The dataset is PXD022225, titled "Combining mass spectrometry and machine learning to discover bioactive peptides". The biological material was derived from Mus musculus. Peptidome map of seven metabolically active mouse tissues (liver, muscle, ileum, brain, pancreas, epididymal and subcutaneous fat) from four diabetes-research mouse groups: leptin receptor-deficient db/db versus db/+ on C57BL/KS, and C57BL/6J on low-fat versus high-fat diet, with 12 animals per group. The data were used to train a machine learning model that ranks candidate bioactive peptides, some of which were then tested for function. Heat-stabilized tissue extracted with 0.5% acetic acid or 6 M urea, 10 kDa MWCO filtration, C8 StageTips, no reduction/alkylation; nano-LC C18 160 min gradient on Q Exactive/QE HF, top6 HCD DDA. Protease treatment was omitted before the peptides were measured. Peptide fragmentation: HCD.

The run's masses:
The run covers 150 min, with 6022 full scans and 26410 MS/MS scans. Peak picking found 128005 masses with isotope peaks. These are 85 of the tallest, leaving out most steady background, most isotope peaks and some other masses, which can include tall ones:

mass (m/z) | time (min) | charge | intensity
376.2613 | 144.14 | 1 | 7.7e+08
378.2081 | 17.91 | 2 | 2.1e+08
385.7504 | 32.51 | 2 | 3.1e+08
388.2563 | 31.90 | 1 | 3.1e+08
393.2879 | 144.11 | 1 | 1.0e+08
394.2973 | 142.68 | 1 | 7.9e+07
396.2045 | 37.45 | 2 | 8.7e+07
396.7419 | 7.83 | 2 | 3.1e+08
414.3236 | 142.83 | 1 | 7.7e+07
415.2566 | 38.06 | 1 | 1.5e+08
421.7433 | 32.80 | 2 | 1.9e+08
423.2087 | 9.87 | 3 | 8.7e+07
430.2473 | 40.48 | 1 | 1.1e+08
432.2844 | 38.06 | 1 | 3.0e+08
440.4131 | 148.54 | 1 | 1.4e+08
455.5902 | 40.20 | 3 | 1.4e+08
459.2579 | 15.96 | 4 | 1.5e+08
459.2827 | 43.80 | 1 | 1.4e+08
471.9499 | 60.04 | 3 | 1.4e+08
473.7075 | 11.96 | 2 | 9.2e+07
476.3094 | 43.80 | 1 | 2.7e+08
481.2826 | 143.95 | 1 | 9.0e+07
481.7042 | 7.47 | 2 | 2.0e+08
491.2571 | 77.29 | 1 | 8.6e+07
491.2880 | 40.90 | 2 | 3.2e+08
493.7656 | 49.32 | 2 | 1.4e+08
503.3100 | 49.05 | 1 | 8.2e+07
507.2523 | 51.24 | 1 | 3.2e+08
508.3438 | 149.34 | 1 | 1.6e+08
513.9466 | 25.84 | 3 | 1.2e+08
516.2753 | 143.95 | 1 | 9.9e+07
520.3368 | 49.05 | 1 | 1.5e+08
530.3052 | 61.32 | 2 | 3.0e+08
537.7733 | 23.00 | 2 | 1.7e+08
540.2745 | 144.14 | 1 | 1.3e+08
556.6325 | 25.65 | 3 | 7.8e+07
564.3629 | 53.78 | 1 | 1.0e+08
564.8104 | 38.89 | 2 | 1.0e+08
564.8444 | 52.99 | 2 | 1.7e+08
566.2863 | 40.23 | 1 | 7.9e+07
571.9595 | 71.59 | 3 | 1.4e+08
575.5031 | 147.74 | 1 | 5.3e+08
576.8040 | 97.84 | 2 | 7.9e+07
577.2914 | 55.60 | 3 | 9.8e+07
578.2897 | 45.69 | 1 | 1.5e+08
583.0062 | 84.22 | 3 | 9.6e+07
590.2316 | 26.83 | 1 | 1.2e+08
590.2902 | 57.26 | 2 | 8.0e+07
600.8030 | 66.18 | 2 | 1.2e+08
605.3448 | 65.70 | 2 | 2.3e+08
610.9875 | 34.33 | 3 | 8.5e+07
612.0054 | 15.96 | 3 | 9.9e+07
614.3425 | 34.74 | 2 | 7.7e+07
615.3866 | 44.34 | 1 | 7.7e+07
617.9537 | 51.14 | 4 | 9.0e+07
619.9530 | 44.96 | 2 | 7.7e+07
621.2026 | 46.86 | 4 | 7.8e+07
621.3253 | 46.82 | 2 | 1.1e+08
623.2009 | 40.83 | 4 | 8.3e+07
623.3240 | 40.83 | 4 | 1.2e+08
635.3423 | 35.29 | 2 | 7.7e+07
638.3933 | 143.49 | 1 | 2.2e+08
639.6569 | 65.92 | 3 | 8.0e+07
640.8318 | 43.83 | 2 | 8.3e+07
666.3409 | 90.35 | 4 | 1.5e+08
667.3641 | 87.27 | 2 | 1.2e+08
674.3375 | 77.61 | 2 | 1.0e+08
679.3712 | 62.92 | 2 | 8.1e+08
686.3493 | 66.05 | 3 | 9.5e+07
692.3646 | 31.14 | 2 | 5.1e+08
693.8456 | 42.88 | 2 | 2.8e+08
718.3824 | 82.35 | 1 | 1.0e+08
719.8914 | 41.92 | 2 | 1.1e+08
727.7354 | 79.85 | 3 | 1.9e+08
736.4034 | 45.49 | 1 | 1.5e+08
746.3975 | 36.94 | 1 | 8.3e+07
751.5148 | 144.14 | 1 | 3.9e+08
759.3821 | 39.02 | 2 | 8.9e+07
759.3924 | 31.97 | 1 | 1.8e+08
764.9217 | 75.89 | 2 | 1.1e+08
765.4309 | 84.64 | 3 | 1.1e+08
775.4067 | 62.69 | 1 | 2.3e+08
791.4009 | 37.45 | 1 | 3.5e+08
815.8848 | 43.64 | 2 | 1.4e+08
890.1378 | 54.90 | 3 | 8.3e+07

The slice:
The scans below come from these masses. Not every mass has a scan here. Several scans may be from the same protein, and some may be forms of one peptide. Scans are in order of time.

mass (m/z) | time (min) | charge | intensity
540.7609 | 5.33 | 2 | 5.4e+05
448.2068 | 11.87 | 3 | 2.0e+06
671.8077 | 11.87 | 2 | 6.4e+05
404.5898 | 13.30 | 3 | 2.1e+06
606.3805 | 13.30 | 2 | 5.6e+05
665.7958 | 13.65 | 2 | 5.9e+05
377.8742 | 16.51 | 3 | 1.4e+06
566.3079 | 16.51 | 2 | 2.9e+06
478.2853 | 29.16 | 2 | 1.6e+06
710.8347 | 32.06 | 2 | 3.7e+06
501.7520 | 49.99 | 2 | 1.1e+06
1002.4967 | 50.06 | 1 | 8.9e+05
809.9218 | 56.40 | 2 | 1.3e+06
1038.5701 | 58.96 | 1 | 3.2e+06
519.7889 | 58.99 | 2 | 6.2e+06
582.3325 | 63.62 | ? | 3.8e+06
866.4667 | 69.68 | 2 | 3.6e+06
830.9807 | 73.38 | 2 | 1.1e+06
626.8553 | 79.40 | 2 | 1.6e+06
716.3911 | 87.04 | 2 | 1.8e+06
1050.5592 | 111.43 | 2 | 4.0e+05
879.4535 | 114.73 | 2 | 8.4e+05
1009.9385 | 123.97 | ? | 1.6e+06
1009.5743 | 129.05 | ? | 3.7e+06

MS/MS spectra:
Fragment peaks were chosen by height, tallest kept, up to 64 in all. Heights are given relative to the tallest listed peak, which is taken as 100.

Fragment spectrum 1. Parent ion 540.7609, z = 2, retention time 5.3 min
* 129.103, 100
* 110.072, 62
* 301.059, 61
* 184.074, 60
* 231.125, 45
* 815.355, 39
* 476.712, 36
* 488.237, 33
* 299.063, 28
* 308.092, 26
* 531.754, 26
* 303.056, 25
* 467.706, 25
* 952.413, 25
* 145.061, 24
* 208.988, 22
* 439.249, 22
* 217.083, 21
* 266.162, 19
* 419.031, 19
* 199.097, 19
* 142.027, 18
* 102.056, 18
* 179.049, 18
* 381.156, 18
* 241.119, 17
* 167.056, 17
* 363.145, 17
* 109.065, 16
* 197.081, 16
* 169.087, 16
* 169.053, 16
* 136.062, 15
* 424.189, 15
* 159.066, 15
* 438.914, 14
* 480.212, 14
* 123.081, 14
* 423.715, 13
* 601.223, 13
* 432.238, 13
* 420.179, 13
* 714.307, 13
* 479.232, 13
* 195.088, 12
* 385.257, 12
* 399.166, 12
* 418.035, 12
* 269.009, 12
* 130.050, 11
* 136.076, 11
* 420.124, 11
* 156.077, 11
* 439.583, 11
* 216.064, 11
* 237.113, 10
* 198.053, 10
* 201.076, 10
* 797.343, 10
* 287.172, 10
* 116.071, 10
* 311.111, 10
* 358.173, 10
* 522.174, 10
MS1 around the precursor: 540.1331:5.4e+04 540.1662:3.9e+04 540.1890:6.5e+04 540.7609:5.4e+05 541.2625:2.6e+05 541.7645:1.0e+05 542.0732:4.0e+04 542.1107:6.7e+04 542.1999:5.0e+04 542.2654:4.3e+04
Ranked matches:
#1 KHTLGHGDES (firm, 99%)
From: Ferritin heavy chain (Fth1, P09528)
Peaks accounted for: 601.22 y6; 714.31 y7; 815.36 y8; 952.41 y9; 476.71 y9^2; 266.16 b2; 423.72 b8^2; 488.24 b9^2; 217.08 y2-H2O; 797.34 y8-H2O; 467.71 y9-H2O^2; 479.23 b9-H2O^2; 531.75 precursor-H2O^2; 102.06 imm. E; 110.07 imm. H

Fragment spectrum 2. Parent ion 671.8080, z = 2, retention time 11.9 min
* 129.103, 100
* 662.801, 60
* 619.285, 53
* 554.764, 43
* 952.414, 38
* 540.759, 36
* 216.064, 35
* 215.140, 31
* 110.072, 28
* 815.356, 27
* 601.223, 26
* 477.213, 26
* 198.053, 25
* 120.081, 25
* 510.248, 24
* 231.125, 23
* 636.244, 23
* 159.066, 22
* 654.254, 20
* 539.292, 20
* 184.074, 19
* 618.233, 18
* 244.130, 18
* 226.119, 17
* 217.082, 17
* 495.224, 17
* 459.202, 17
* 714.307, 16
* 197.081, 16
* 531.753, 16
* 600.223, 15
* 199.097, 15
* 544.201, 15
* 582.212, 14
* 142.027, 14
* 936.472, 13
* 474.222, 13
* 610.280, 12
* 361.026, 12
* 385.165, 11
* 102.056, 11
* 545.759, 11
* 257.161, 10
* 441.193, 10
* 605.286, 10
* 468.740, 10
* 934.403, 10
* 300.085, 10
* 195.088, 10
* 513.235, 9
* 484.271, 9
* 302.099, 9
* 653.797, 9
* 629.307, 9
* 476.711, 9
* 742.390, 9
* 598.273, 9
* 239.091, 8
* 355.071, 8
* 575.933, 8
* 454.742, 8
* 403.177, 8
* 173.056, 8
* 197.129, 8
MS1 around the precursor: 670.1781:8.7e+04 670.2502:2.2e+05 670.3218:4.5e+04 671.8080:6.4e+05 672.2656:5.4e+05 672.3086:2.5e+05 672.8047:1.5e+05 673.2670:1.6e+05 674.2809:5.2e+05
Compared with scan 1, the neutral mass is about 262.09 Da heavier. The peaks in common include scan 1's y6, y7, y8, y9 and y9^2. Moved by the same mass, divided by the ion's charge: scan 1's b8^2 to 554.76 (b10^2 here), b9^2 to 619.29 (b11^2 here).
Ranked matches:
#1 FDKHTLGHGDES (firm, 99%)
From: Ferritin heavy chain (Fth1, P09528)
Peaks accounted for: 544.20 y5; 601.22 y6; 714.31 y7; 815.36 y8; 952.41 y9; 476.71 y9^2; 540.76 y10^2; 598.27 y11^2; 629.31 b5; 742.39 b6; 936.47 b8; 468.74 b8^2; 554.76 b10^2; 619.29 b11^2; 217.08 y2-H2O; 934.40 y9-H2O; 531.75 y10-H2O^2; 510.25 b4-H2O; 545.76 b10-H2O^2; 610.28 b11-H2O^2; 662.80 precursor-H2O^2; 173.06 int. GD; 195.09 int. GH; 197.13 int. TL-H2O; 215.14 int. TL; 244.13 int. DK; 302.10 int. GDE; 102.06 imm. E; 110.07 imm. H; 120.08 imm. F

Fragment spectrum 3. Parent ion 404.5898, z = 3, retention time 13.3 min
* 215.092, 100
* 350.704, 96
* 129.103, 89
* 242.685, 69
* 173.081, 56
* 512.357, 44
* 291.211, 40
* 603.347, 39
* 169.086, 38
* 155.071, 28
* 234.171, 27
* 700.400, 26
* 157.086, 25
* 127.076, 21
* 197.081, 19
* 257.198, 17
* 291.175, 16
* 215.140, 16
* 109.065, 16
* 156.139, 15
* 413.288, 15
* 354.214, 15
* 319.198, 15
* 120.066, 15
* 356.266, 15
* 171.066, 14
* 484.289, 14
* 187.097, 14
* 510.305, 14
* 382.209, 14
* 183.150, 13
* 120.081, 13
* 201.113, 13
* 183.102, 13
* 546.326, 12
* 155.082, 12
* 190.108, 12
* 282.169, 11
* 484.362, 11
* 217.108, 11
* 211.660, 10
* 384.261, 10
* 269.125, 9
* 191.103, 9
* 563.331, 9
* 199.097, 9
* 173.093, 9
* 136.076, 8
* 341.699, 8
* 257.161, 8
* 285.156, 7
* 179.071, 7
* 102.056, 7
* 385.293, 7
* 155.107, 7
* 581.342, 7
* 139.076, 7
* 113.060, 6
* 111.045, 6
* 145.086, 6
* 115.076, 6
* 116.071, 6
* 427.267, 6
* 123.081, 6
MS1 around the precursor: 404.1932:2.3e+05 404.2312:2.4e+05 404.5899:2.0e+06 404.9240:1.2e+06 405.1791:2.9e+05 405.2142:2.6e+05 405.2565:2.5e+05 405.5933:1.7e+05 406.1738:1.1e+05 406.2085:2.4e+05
Ranked matches:
#1 KKGVVPGGGLKAT (firm, 99%)
From: Eukaryotic translation initiation factor 3 subunit J-A (Eif3j1, Q3UGC7) (or a close relative)
Peaks accounted for: 120.07 y1; 191.10 y2; 319.20 y3; 546.33 y6; 603.35 y7; 700.40 y8; 350.70 y8^2; 257.20 b2; 129.10 b2^2; 413.29 b4; 512.36 b5; 102.06 y1-H2O; 173.09 y2-H2O; 341.70 y8-H2O^2; 385.29 a4; 484.36 a5; 269.13 int. PGGG; 285.16 int. GGGL; 382.21 int. PGGGL; 384.26 int. KGVV; 510.31 int. PGGGLK

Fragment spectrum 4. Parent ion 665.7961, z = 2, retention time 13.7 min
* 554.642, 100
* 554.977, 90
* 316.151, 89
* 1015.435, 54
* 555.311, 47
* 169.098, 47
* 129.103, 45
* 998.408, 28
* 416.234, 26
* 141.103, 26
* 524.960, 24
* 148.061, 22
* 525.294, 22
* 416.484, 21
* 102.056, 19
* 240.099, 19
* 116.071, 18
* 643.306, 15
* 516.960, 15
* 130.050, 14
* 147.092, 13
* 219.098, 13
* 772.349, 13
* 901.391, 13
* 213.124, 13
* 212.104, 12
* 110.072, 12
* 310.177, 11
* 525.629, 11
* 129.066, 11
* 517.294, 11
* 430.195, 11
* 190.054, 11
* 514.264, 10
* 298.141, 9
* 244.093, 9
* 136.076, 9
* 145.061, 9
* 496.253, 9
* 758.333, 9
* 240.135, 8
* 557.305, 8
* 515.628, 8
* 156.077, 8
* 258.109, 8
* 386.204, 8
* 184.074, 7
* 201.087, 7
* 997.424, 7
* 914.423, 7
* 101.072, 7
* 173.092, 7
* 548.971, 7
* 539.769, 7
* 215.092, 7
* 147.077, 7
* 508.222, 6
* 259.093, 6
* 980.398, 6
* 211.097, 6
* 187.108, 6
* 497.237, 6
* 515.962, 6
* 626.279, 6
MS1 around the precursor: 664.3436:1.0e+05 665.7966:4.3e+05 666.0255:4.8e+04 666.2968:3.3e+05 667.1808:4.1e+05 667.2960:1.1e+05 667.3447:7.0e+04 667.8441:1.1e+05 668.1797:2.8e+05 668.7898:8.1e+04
Ranked matches:
#1 [+42.0106]-SQKQEEENPAE (firm, 99%)
From: Alpha-endosulfine (Ensa, P60840)
Peaks accounted for: 148.06 y1; 219.10 y2; 316.15 y3; 430.20 y4; 130.05 b1; 258.11 b2; 386.20 b3; 514.26 b4; 643.31 b5; 772.35 b6; 901.39 b7; 1015.44 b8; 508.22 b8^2; 201.09 y2-H2O; 298.14 y3-H2O; 240.10 b2-H2O; 496.25 b4-H2O; 497.24 b4-NH3; 626.28 b5-NH3; 997.42 b8-H2O; 998.41 b8-NH3; 102.06 a1; 101.07 imm. Q

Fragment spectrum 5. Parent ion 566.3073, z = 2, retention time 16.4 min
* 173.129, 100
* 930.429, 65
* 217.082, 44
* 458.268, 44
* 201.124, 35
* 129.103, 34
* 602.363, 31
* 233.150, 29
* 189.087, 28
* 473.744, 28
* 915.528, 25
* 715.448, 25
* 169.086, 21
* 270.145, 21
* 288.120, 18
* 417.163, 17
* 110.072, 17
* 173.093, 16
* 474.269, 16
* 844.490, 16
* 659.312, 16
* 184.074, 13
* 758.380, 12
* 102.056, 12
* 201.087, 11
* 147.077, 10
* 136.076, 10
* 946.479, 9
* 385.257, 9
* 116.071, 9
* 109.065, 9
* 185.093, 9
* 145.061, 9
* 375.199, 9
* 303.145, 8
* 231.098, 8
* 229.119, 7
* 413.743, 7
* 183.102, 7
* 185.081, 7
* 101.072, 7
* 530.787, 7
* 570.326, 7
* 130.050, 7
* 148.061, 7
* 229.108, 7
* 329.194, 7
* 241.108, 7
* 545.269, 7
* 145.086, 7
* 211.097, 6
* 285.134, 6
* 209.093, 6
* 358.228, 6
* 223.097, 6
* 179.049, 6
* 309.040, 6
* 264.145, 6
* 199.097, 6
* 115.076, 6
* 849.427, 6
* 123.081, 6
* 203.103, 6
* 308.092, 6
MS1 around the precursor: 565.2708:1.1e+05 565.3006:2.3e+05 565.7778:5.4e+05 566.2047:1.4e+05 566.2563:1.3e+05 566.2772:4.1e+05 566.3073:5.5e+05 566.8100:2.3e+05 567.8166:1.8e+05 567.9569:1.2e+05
Ranked matches:
#1 SEAEIKVREA (firm, 99%)
From: Epsin-1 (Epn1, Q80VP1) (or a close relative)
Peaks accounted for: 375.20 y3; 474.27 y4; 602.36 y5; 715.45 y6; 358.23 y6^2; 844.49 y7; 915.53 y8; 458.27 y8^2; 217.08 b2; 288.12 b3; 417.16 b4; 201.09 y2-H2O; 413.74 y7-H2O^2; 189.09 a2; 102.06 imm. E

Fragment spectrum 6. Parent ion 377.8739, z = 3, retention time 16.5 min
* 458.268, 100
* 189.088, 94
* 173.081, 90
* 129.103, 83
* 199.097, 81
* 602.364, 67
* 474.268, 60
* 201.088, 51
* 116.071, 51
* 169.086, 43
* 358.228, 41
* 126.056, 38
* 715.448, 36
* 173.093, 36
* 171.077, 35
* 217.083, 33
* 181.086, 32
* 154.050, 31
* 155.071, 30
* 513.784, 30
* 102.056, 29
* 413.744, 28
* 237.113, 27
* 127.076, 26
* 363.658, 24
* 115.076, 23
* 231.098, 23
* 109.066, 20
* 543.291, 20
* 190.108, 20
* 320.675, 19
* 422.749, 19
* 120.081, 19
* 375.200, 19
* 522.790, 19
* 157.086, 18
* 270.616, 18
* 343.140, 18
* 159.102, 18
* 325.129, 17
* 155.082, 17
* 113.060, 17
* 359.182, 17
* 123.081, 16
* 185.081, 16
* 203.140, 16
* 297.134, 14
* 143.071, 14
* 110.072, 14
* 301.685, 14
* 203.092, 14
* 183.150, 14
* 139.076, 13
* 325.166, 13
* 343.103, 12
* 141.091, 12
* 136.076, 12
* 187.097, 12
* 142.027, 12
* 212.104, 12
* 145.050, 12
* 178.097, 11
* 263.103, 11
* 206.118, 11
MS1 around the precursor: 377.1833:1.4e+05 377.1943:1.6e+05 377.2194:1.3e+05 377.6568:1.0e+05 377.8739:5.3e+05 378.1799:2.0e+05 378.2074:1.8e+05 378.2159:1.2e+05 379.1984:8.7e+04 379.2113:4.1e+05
The same neutral mass as scan 5, in a different charge state and at about the same time. Recurring here: scan 5's b2, y3, y4, y5, y6, y6^2 and y8^2.
Ranked matches:
#1 SEAEIKVREA (firm, 99%)
From: Epsin-1 (Epn1, Q80VP1) (or a close relative)
Peaks accounted for: 375.20 y3; 474.27 y4; 602.36 y5; 301.69 y5^2; 715.45 y6; 358.23 y6^2; 422.75 y7^2; 458.27 y8^2; 522.79 y9^2; 217.08 b2; 201.09 y2-H2O; 413.74 y7-H2O^2; 513.78 y9-H2O^2; 189.09 a2; 102.06 imm. E

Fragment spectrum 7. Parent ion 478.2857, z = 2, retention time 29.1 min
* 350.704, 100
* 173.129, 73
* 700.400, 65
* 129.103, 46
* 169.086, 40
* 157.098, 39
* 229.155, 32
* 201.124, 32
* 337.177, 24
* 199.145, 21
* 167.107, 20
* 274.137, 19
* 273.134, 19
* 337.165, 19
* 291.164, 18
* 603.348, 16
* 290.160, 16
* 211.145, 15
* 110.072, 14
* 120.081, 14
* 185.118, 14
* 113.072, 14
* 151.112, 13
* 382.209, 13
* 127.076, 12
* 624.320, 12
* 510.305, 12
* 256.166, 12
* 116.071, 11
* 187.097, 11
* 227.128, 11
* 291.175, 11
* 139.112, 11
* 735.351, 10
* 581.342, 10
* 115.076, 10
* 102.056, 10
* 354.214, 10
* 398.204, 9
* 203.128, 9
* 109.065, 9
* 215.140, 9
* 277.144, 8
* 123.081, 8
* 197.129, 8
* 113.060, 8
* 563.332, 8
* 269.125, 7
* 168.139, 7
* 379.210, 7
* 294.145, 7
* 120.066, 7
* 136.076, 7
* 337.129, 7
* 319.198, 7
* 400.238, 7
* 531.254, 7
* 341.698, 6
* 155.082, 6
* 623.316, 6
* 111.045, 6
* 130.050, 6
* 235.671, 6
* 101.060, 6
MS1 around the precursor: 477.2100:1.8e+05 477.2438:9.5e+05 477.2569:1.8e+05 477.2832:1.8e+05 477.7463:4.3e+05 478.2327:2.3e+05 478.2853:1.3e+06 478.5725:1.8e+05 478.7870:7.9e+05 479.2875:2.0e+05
Compared with scan 3, the neutral mass is about 256.19 Da lighter. Shared peaks include that scan's y1, y3, y7, y8 and y8^2. Moved by the same mass: scan 3's b4 to 157.10 (b2 here), b5 to 256.17 (b3 here).
Ranked matches:
#1 GVVPGGGLKAT (good, 90%)
From: Eukaryotic translation initiation factor 3 subunit J-A (Eif3j1, Q3UGC7) (or a close relative)
Peaks accounted for: 120.07 y1; 319.20 y3; 603.35 y7; 700.40 y8; 350.70 y8^2; 400.24 y9^2; 157.10 b2; 256.17 b3; 102.06 y1-H2O; 341.70 y8-H2O^2; 129.10 a2; 269.13 int. PGGG; 382.21 int. PGGGL; 510.31 int. PGGGLK

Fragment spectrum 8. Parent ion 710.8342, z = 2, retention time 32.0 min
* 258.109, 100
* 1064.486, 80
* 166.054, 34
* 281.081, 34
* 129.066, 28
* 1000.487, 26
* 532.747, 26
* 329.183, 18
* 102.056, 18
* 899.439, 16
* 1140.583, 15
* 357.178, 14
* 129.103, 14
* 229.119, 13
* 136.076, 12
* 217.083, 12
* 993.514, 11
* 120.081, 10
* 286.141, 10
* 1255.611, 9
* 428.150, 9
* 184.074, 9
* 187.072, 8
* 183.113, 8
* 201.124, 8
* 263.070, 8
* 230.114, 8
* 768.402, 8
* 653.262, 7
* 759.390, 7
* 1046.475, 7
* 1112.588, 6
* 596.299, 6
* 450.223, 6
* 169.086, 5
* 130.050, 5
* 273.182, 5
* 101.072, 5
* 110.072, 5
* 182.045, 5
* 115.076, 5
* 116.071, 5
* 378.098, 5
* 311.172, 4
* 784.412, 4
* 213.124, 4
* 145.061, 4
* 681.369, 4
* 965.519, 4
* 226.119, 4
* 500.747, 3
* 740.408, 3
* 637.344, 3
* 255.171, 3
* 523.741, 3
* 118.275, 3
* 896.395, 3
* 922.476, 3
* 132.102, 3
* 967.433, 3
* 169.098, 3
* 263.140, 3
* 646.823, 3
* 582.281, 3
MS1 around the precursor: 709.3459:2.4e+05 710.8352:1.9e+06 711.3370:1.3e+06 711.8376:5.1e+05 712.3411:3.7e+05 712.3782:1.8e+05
Ranked matches:
#1 AGEVPARSPGAFDM[+15.9949] (firm, 99%)
From: Epsin-1 (Epn1, Q80VP1)
Peaks accounted for: 166.05 y1; 281.08 y2; 428.15 y3; 653.26 y6; 896.40 y8; 967.43 y9; 1064.49 y10; 532.75 y10^2; 582.28 y11^2; 129.07 b2; 258.11 b3; 357.18 b4; 681.37 b7; 768.40 b8; 922.48 b10; 993.51 b11; 1140.58 b12; 1255.61 b13; 217.08 y2-CH4SO; 263.07 y2-H2O; 1000.49 y10-CH4SO; 1046.48 y10-H2O; 500.75 y10-CH4SO^2; 523.74 y10-H2O^2; 101.07 a2; 230.11 a3; 329.18 a4; 740.41 a8; 965.52 a11; 1112.59 a12; 169.10 int. PA; 187.07 int. GE; 201.12 int. EV-CO; 226.12 int. PGA; 229.12 int. EV; 286.14 int. GEV; 102.06 imm. E; 120.08 imm. F

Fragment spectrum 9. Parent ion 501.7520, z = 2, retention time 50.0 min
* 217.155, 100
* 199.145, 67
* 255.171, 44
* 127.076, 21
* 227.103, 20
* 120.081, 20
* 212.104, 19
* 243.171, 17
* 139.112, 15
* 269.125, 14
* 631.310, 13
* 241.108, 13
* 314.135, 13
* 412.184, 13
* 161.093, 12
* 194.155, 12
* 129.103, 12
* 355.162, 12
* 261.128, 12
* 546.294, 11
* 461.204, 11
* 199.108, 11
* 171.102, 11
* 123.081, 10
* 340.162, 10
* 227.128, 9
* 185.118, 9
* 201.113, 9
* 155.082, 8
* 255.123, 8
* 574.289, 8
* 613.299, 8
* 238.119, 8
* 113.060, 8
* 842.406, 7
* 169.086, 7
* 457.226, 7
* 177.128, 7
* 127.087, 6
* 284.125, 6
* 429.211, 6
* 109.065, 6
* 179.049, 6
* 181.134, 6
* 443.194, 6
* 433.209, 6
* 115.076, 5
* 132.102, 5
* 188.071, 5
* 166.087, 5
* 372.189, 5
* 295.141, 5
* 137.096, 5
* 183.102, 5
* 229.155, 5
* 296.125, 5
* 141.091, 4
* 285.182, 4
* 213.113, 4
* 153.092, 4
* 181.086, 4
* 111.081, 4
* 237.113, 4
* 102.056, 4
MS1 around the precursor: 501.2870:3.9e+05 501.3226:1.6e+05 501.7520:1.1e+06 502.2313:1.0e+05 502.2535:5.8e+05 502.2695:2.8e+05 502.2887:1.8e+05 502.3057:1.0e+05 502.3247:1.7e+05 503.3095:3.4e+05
Ranked matches:
#1 PESFLGPNAA (firm, 99%)
From: Epsin-1 (Epn1, Q80VP1) (or a close relative)
Peaks accounted for: 161.09 y2; 372.19 y4; 429.21 y5; 227.10 b2; 314.14 b3; 461.20 b4; 574.29 b5; 631.31 b6; 842.41 b8; 355.16 y4-NH3; 412.18 y5-NH3; 296.13 b3-H2O; 443.19 b4-H2O; 613.30 b6-H2O; 199.11 a2; 433.21 a4; 546.29 a5; 269.13 int. GPN; 340.16 int. GPNA; 102.06 imm. E; 120.08 imm. F

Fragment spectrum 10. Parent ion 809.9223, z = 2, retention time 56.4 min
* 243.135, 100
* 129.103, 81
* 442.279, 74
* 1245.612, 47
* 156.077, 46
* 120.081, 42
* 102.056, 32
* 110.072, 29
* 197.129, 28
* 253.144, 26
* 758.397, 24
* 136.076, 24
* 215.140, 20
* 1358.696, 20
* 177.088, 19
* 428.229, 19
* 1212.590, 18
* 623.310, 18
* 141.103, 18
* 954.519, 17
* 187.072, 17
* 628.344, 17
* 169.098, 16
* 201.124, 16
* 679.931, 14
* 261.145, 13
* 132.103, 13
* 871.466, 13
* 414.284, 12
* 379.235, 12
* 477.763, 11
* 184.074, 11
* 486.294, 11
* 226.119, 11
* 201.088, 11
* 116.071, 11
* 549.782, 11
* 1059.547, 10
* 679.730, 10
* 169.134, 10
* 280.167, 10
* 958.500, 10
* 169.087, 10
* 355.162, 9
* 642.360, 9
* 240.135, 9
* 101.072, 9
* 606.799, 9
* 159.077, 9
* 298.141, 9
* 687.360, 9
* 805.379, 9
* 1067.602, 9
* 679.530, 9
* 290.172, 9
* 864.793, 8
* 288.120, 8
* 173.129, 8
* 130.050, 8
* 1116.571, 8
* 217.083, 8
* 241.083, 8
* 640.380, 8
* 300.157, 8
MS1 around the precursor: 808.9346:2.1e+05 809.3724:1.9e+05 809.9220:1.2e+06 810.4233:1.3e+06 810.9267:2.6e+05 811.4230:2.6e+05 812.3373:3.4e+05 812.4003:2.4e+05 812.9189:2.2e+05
Ranked matches:
#1 RTALPTSGSSTGELEL (firm, 99%)
From: Epsin-1 (Epn1, Q80VP1)
Peaks accounted for: 132.10 y1; 261.15 y2; 442.28 b4; 640.38 b6; 871.47 b9; 958.50 b10; 1059.55 b11; 1116.57 b12; 1245.61 b13; 623.31 b13^2; 1358.70 b14; 243.14 y2-H2O; 549.78 b12-H2O^2; 414.28 a4; 288.12 int. TGE; 300.16 int. GEL; 102.06 imm. E

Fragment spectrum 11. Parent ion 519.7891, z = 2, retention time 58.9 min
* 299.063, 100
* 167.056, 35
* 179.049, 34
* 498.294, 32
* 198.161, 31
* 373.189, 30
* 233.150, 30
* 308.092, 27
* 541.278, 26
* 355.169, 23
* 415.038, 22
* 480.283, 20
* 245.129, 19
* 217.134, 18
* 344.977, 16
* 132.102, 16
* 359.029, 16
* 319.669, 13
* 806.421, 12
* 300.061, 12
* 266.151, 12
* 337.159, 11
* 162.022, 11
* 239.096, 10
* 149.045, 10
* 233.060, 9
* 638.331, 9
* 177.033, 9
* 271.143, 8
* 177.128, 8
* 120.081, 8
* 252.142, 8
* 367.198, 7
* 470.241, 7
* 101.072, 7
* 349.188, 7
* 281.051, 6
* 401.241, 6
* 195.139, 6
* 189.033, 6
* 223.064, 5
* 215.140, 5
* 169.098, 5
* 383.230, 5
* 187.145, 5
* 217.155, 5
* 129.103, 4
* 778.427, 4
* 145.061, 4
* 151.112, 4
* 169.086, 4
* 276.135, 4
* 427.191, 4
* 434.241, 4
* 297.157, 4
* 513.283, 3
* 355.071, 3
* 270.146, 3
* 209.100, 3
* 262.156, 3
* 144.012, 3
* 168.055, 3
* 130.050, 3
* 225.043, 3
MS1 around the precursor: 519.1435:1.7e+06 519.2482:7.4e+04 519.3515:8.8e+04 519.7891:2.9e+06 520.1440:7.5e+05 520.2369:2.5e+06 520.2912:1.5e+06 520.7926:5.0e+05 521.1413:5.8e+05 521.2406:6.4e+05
Ranked matches:
#1 PFQPAPPATL (firm, 99%)
From: Epsin-1 (Epn1, Q80VP1)
Peaks accounted for: 132.10 y1; 233.15 y2; 401.24 y4; 498.29 y5; 245.13 b2; 373.19 b3; 470.24 b4; 541.28 b5; 638.33 b6; 806.42 b8; 215.14 y2-H2O; 383.23 y4-H2O; 480.28 y5-H2O; 217.13 a2; 513.28 a5; 778.43 a8; 266.15 int. PAP; 270.15 int. PAT; 297.16 int. QPA; 367.20 int. PPAT; 434.24 int. PAPPA; 101.07 imm. Q; 120.08 imm. F

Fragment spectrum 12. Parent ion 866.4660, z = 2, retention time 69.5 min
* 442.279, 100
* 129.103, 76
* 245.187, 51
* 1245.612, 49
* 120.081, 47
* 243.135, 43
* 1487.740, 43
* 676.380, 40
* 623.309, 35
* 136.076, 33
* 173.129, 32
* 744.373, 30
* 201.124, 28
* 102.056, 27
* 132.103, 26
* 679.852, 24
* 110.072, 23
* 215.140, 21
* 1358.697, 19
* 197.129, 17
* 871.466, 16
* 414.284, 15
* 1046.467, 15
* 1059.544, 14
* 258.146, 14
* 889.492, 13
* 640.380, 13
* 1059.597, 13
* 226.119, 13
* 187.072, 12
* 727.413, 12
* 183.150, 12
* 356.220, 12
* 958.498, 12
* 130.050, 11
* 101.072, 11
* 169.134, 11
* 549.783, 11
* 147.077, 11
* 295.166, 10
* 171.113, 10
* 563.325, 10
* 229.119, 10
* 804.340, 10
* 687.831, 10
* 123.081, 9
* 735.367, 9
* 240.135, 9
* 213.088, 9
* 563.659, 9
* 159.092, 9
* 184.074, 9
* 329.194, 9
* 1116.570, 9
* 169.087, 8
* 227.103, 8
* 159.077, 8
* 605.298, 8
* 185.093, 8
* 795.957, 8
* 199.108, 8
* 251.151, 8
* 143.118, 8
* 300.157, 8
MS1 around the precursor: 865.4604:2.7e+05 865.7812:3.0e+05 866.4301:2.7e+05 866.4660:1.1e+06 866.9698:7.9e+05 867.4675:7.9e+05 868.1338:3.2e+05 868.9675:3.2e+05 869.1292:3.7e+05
Against scan 10, the neutral mass is about 113.09 Da heavier. The peaks in common include scan 10's b9, b10, b11, b12, b13, b13^2, b14 and y1.
Ranked matches:
#1 RTALPTSGSSTGELELL (firm, 99%)
From: Epsin-1 (Epn1, Q80VP1)
Peaks accounted for: 132.10 y1; 245.19 y2; 329.19 b3; 442.28 b4; 640.38 b6; 727.41 b7; 871.47 b9; 958.50 b10; 1059.54 b11; 1116.57 b12; 1245.61 b13; 623.31 b13^2; 1358.70 b14; 679.85 b14^2; 1487.74 b15; 744.37 b15^2; 356.22 y3-H2O; 549.78 b12-H2O^2; 735.37 b15-H2O^2; 414.28 a4; 159.08 int. TG; 171.11 int. PT-CO; 187.07 int. GE; 199.11 int. PT; 215.14 int. EL-CO; 243.14 int. EL; 300.16 int. GEL; 102.06 imm. E

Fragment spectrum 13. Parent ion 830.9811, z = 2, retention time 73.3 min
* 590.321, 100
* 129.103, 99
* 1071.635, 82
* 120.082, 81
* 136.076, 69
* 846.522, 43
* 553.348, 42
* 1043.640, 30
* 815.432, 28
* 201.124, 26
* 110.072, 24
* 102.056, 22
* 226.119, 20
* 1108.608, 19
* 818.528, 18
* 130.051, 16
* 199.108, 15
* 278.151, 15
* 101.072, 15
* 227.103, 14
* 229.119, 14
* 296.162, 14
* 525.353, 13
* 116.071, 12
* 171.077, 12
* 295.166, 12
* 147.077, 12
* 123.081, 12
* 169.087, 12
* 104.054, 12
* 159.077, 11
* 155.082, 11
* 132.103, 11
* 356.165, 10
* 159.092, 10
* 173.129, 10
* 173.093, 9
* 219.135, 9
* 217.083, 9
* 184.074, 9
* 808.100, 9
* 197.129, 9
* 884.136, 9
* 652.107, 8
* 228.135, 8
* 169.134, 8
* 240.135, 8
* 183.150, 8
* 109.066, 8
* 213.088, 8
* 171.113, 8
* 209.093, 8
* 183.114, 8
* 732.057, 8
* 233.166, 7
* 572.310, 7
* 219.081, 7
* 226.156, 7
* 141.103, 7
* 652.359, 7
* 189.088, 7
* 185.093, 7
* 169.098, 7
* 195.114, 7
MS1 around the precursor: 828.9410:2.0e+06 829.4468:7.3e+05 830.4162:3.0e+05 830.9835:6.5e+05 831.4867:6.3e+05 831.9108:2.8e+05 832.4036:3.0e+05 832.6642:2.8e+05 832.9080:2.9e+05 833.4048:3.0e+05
Ranked matches:
#1 RLSPVPPVPGAPPTYI (good, 90%)
From: Epsin-1 (Epn1, Q80VP1)
Peaks accounted for: 132.10 y1; 295.17 y2; 590.32 y5; 815.43 y8; 1108.61 y11; 553.35 b5; 846.52 b8; 1071.64 b11; 572.31 y5-H2O; 525.35 a5; 818.53 a8; 1043.64 a11; 226.12 int. PGA; 278.15 int. PPT-H2O; 296.16 int. PPT; 136.08 imm. Y

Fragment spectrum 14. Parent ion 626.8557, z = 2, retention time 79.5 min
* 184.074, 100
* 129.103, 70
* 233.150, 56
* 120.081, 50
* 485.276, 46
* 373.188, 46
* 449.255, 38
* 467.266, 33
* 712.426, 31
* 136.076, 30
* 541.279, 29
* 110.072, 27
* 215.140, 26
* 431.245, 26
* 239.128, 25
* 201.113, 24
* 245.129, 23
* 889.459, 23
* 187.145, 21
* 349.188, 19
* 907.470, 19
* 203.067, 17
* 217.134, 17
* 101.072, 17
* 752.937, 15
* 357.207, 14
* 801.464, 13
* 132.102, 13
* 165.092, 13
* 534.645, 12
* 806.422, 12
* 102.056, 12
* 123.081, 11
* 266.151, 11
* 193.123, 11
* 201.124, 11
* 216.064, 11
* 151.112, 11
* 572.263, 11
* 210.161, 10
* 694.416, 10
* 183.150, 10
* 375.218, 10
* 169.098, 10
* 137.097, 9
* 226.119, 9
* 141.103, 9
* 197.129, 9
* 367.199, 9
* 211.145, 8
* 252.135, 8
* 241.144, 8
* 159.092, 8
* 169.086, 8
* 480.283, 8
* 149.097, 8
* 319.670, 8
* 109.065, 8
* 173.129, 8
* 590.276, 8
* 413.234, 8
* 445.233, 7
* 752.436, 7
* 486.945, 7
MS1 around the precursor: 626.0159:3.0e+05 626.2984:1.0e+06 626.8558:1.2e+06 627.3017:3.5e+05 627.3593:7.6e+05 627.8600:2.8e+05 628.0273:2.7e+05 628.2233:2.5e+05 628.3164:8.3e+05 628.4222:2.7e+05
Relative to scan 11, this peptide measures about 214.13 Da heavier. Shared peaks include scan 11's b2, b3, b5, b8, y1 and y2. Shifted by that mass: that scan's y5 to 712.43 (y7 here).
Ranked matches:
#1 PFQPAPPATLTL (firm, 99%)
From: Epsin-1 (Epn1, Q80VP1)
Peaks accounted for: 132.10 y1; 233.15 y2; 712.43 y7; 245.13 b2; 373.19 b3; 541.28 b5; 806.42 b8; 907.47 b9; 215.14 y2-H2O; 694.42 y7-H2O; 889.46 b9-H2O; 217.13 a2; 266.15 int. PAP; 367.20 int. PPAT; 480.28 int. PPATL; 101.07 imm. Q; 120.08 imm. F

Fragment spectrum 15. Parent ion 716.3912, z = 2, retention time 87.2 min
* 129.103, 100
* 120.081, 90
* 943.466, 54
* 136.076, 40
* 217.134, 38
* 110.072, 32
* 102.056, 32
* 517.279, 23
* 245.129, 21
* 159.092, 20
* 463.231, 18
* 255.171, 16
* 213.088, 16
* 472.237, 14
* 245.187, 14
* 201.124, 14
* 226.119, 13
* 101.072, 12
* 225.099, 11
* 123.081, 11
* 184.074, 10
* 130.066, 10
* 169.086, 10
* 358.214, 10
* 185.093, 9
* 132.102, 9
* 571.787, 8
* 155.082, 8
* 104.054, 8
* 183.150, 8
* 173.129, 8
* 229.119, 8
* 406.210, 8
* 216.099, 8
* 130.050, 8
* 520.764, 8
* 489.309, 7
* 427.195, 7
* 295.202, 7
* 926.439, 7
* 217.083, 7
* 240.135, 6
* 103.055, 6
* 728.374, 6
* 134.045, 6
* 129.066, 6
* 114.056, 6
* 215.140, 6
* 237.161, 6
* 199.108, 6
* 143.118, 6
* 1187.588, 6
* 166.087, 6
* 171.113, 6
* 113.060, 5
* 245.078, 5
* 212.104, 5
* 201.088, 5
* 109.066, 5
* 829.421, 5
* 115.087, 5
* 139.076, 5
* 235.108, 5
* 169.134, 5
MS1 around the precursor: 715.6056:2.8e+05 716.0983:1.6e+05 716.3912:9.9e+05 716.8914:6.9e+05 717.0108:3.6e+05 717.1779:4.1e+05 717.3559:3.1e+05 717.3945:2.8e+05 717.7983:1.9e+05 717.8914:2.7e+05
Ranked matches:
#1 PPGPPAPNTNPFLL (good, 90%)
From: Epsin-1 (Epn1, Q80VP1)
Peaks accounted for: 132.10 y1; 245.19 y2; 489.31 y4; 517.28 b6; 728.37 b8; 829.42 b9; 943.47 b10; 1187.59 b12; 926.44 b10-NH3; 358.21 int. PFL; 427.20 int. PNTN; 120.08 imm. F

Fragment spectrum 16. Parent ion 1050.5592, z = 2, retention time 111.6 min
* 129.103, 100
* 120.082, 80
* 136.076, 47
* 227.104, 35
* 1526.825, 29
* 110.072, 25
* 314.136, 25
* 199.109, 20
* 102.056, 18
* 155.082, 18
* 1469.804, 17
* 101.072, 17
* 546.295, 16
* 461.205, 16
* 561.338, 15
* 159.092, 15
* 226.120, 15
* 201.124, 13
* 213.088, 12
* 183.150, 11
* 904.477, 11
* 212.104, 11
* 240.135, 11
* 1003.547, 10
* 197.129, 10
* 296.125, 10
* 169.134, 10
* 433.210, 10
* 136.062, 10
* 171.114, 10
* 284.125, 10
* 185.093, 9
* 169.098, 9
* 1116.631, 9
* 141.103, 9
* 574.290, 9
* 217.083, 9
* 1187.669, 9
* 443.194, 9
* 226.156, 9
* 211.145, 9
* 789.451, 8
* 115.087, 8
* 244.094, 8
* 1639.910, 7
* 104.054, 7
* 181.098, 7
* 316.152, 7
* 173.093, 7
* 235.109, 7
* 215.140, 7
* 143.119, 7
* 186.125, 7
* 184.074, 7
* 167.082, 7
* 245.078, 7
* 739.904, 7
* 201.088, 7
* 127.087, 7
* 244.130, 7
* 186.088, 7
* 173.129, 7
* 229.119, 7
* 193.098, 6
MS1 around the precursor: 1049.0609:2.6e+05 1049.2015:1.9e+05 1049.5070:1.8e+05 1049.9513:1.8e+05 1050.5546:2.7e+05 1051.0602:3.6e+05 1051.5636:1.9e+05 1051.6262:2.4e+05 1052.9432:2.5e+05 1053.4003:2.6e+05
Relative to scan 9, the neutral mass is about 1097.61 Da heavier. Recurring here: scan 9's b2, b3, b4 and b5. Shifted by that mass: scan 9's y4 to 1469.80 (y14 here), y5 to 1526.83 (y15 here).
Ranked matches:
#1 PESFLGPNAALVDLDSLVSR (firm, 99%)
From: Epsin-1 (Epn1, Q80VP1)
Peaks accounted for: 561.34 y5; 789.45 y7; 904.48 y8; 1003.55 y9; 1116.63 y10; 1187.67 y11; 1469.80 y14; 1526.83 y15; 1639.91 y16; 227.10 b2; 314.14 b3; 461.21 b4; 574.29 b5; 296.13 b3-H2O; 443.19 b4-H2O; 199.11 a2; 433.21 a4; 546.30 a5; 316.15 int. LDS; 102.06 imm. E; 120.08 imm. F

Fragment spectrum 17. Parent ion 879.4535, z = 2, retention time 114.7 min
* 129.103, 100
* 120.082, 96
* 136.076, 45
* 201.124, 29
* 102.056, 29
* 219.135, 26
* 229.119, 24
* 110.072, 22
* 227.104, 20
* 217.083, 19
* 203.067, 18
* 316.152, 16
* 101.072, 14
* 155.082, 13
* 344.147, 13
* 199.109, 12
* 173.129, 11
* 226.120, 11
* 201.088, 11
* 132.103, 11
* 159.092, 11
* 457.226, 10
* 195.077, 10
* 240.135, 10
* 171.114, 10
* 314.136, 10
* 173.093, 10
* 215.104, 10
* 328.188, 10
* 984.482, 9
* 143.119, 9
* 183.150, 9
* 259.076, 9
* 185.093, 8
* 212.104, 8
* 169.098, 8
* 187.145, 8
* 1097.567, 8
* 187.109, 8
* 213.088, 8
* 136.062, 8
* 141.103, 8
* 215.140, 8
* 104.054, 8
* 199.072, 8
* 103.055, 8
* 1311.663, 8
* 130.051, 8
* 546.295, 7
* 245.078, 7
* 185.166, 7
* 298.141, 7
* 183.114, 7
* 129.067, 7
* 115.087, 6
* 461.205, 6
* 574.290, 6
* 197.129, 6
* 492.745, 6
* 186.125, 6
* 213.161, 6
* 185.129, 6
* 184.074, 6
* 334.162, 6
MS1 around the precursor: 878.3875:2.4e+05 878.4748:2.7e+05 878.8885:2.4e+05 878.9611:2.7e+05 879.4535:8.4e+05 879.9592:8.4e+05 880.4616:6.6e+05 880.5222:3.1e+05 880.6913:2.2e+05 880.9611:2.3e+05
Compared with scan 16, the neutral mass is about 342.21 Da lighter. Recurring here: scan 16's b2, b3, b4 and b5.
Ranked matches:
#1 PESFLGPNAALVDLDSL (firm, 99%)
From: Epsin-1 (Epn1, Q80VP1)
Peaks accounted for: 132.10 y1; 219.14 y2; 334.16 y3; 227.10 b2; 314.14 b3; 461.21 b4; 574.29 b5; 984.48 b10; 1097.57 b11; 1311.66 b13; 201.12 y2-H2O; 316.15 y3-H2O; 199.11 a2; 546.30 a5; 328.19 int. LVD; 344.15 int. DLD; 102.06 imm. E; 120.08 imm. F

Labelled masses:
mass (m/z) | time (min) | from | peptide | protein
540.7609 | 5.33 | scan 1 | KHTLGHGDES | Fth1
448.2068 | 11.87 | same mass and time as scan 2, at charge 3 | FDKHTLGHGDES | Fth1
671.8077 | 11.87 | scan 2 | FDKHTLGHGDES | Fth1
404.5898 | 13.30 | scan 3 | KKGVVPGGGLKAT | Eif3j1 (or a close relative)
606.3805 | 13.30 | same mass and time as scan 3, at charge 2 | KKGVVPGGGLKAT | Eif3j1 (or a close relative)
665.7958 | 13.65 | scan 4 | [+42.0106]-SQKQEEENPAE | Ensa
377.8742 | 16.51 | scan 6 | SEAEIKVREA | Epn1 (or a close relative)
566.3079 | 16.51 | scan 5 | SEAEIKVREA | Epn1 (or a close relative)
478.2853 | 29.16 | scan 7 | GVVPGGGLKAT | Eif3j1 (or a close relative)
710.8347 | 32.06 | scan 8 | AGEVPARSPGAFDM[+15.9949] | Epn1
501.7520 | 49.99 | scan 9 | PESFLGPNAA | Epn1 (or a close relative)
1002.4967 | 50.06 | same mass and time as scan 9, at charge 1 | PESFLGPNAA | Epn1 (or a close relative)
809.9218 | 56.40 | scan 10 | RTALPTSGSSTGELEL | Epn1
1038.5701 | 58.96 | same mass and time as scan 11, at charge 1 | PFQPAPPATL | Epn1
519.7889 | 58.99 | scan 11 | PFQPAPPATL | Epn1
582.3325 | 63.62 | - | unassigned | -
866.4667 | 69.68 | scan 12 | RTALPTSGSSTGELELL | Epn1
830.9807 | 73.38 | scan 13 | RLSPVPPVPGAPPTYI | Epn1
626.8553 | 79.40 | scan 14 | PFQPAPPATLTL | Epn1
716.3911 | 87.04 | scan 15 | PPGPPAPNTNPFLL | Epn1
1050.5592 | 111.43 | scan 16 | PESFLGPNAALVDLDSLVSR | Epn1
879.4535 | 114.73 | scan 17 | PESFLGPNAALVDLDSL | Epn1
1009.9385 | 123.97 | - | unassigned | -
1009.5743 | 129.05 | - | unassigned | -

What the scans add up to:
- Scans 1 and 2: 2 peptides of Ferritin heavy chain (Fth1, P09528). These scans cover residues 171-182 of its 182 residues.
- Scans 3 and 7: 2 peptides of Eukaryotic translation initiation factor 3 subunit J-A (Eif3j1, Q3UGC7). These scans cover residues 226-238 of its 261 residues. Each could also come from a close relative.
- Scans 5, 6, 8, 9, 10, 11, 12, 13, 14, 15, 16 and 17: 11 peptides of Epsin-1 (Epn1, Q80VP1). These scans cover residues 18-27, 410-440, 470-489, 518-529, 533-548 and 562-575 of its 575 residues. 2 of the peptides could also come from a close relative.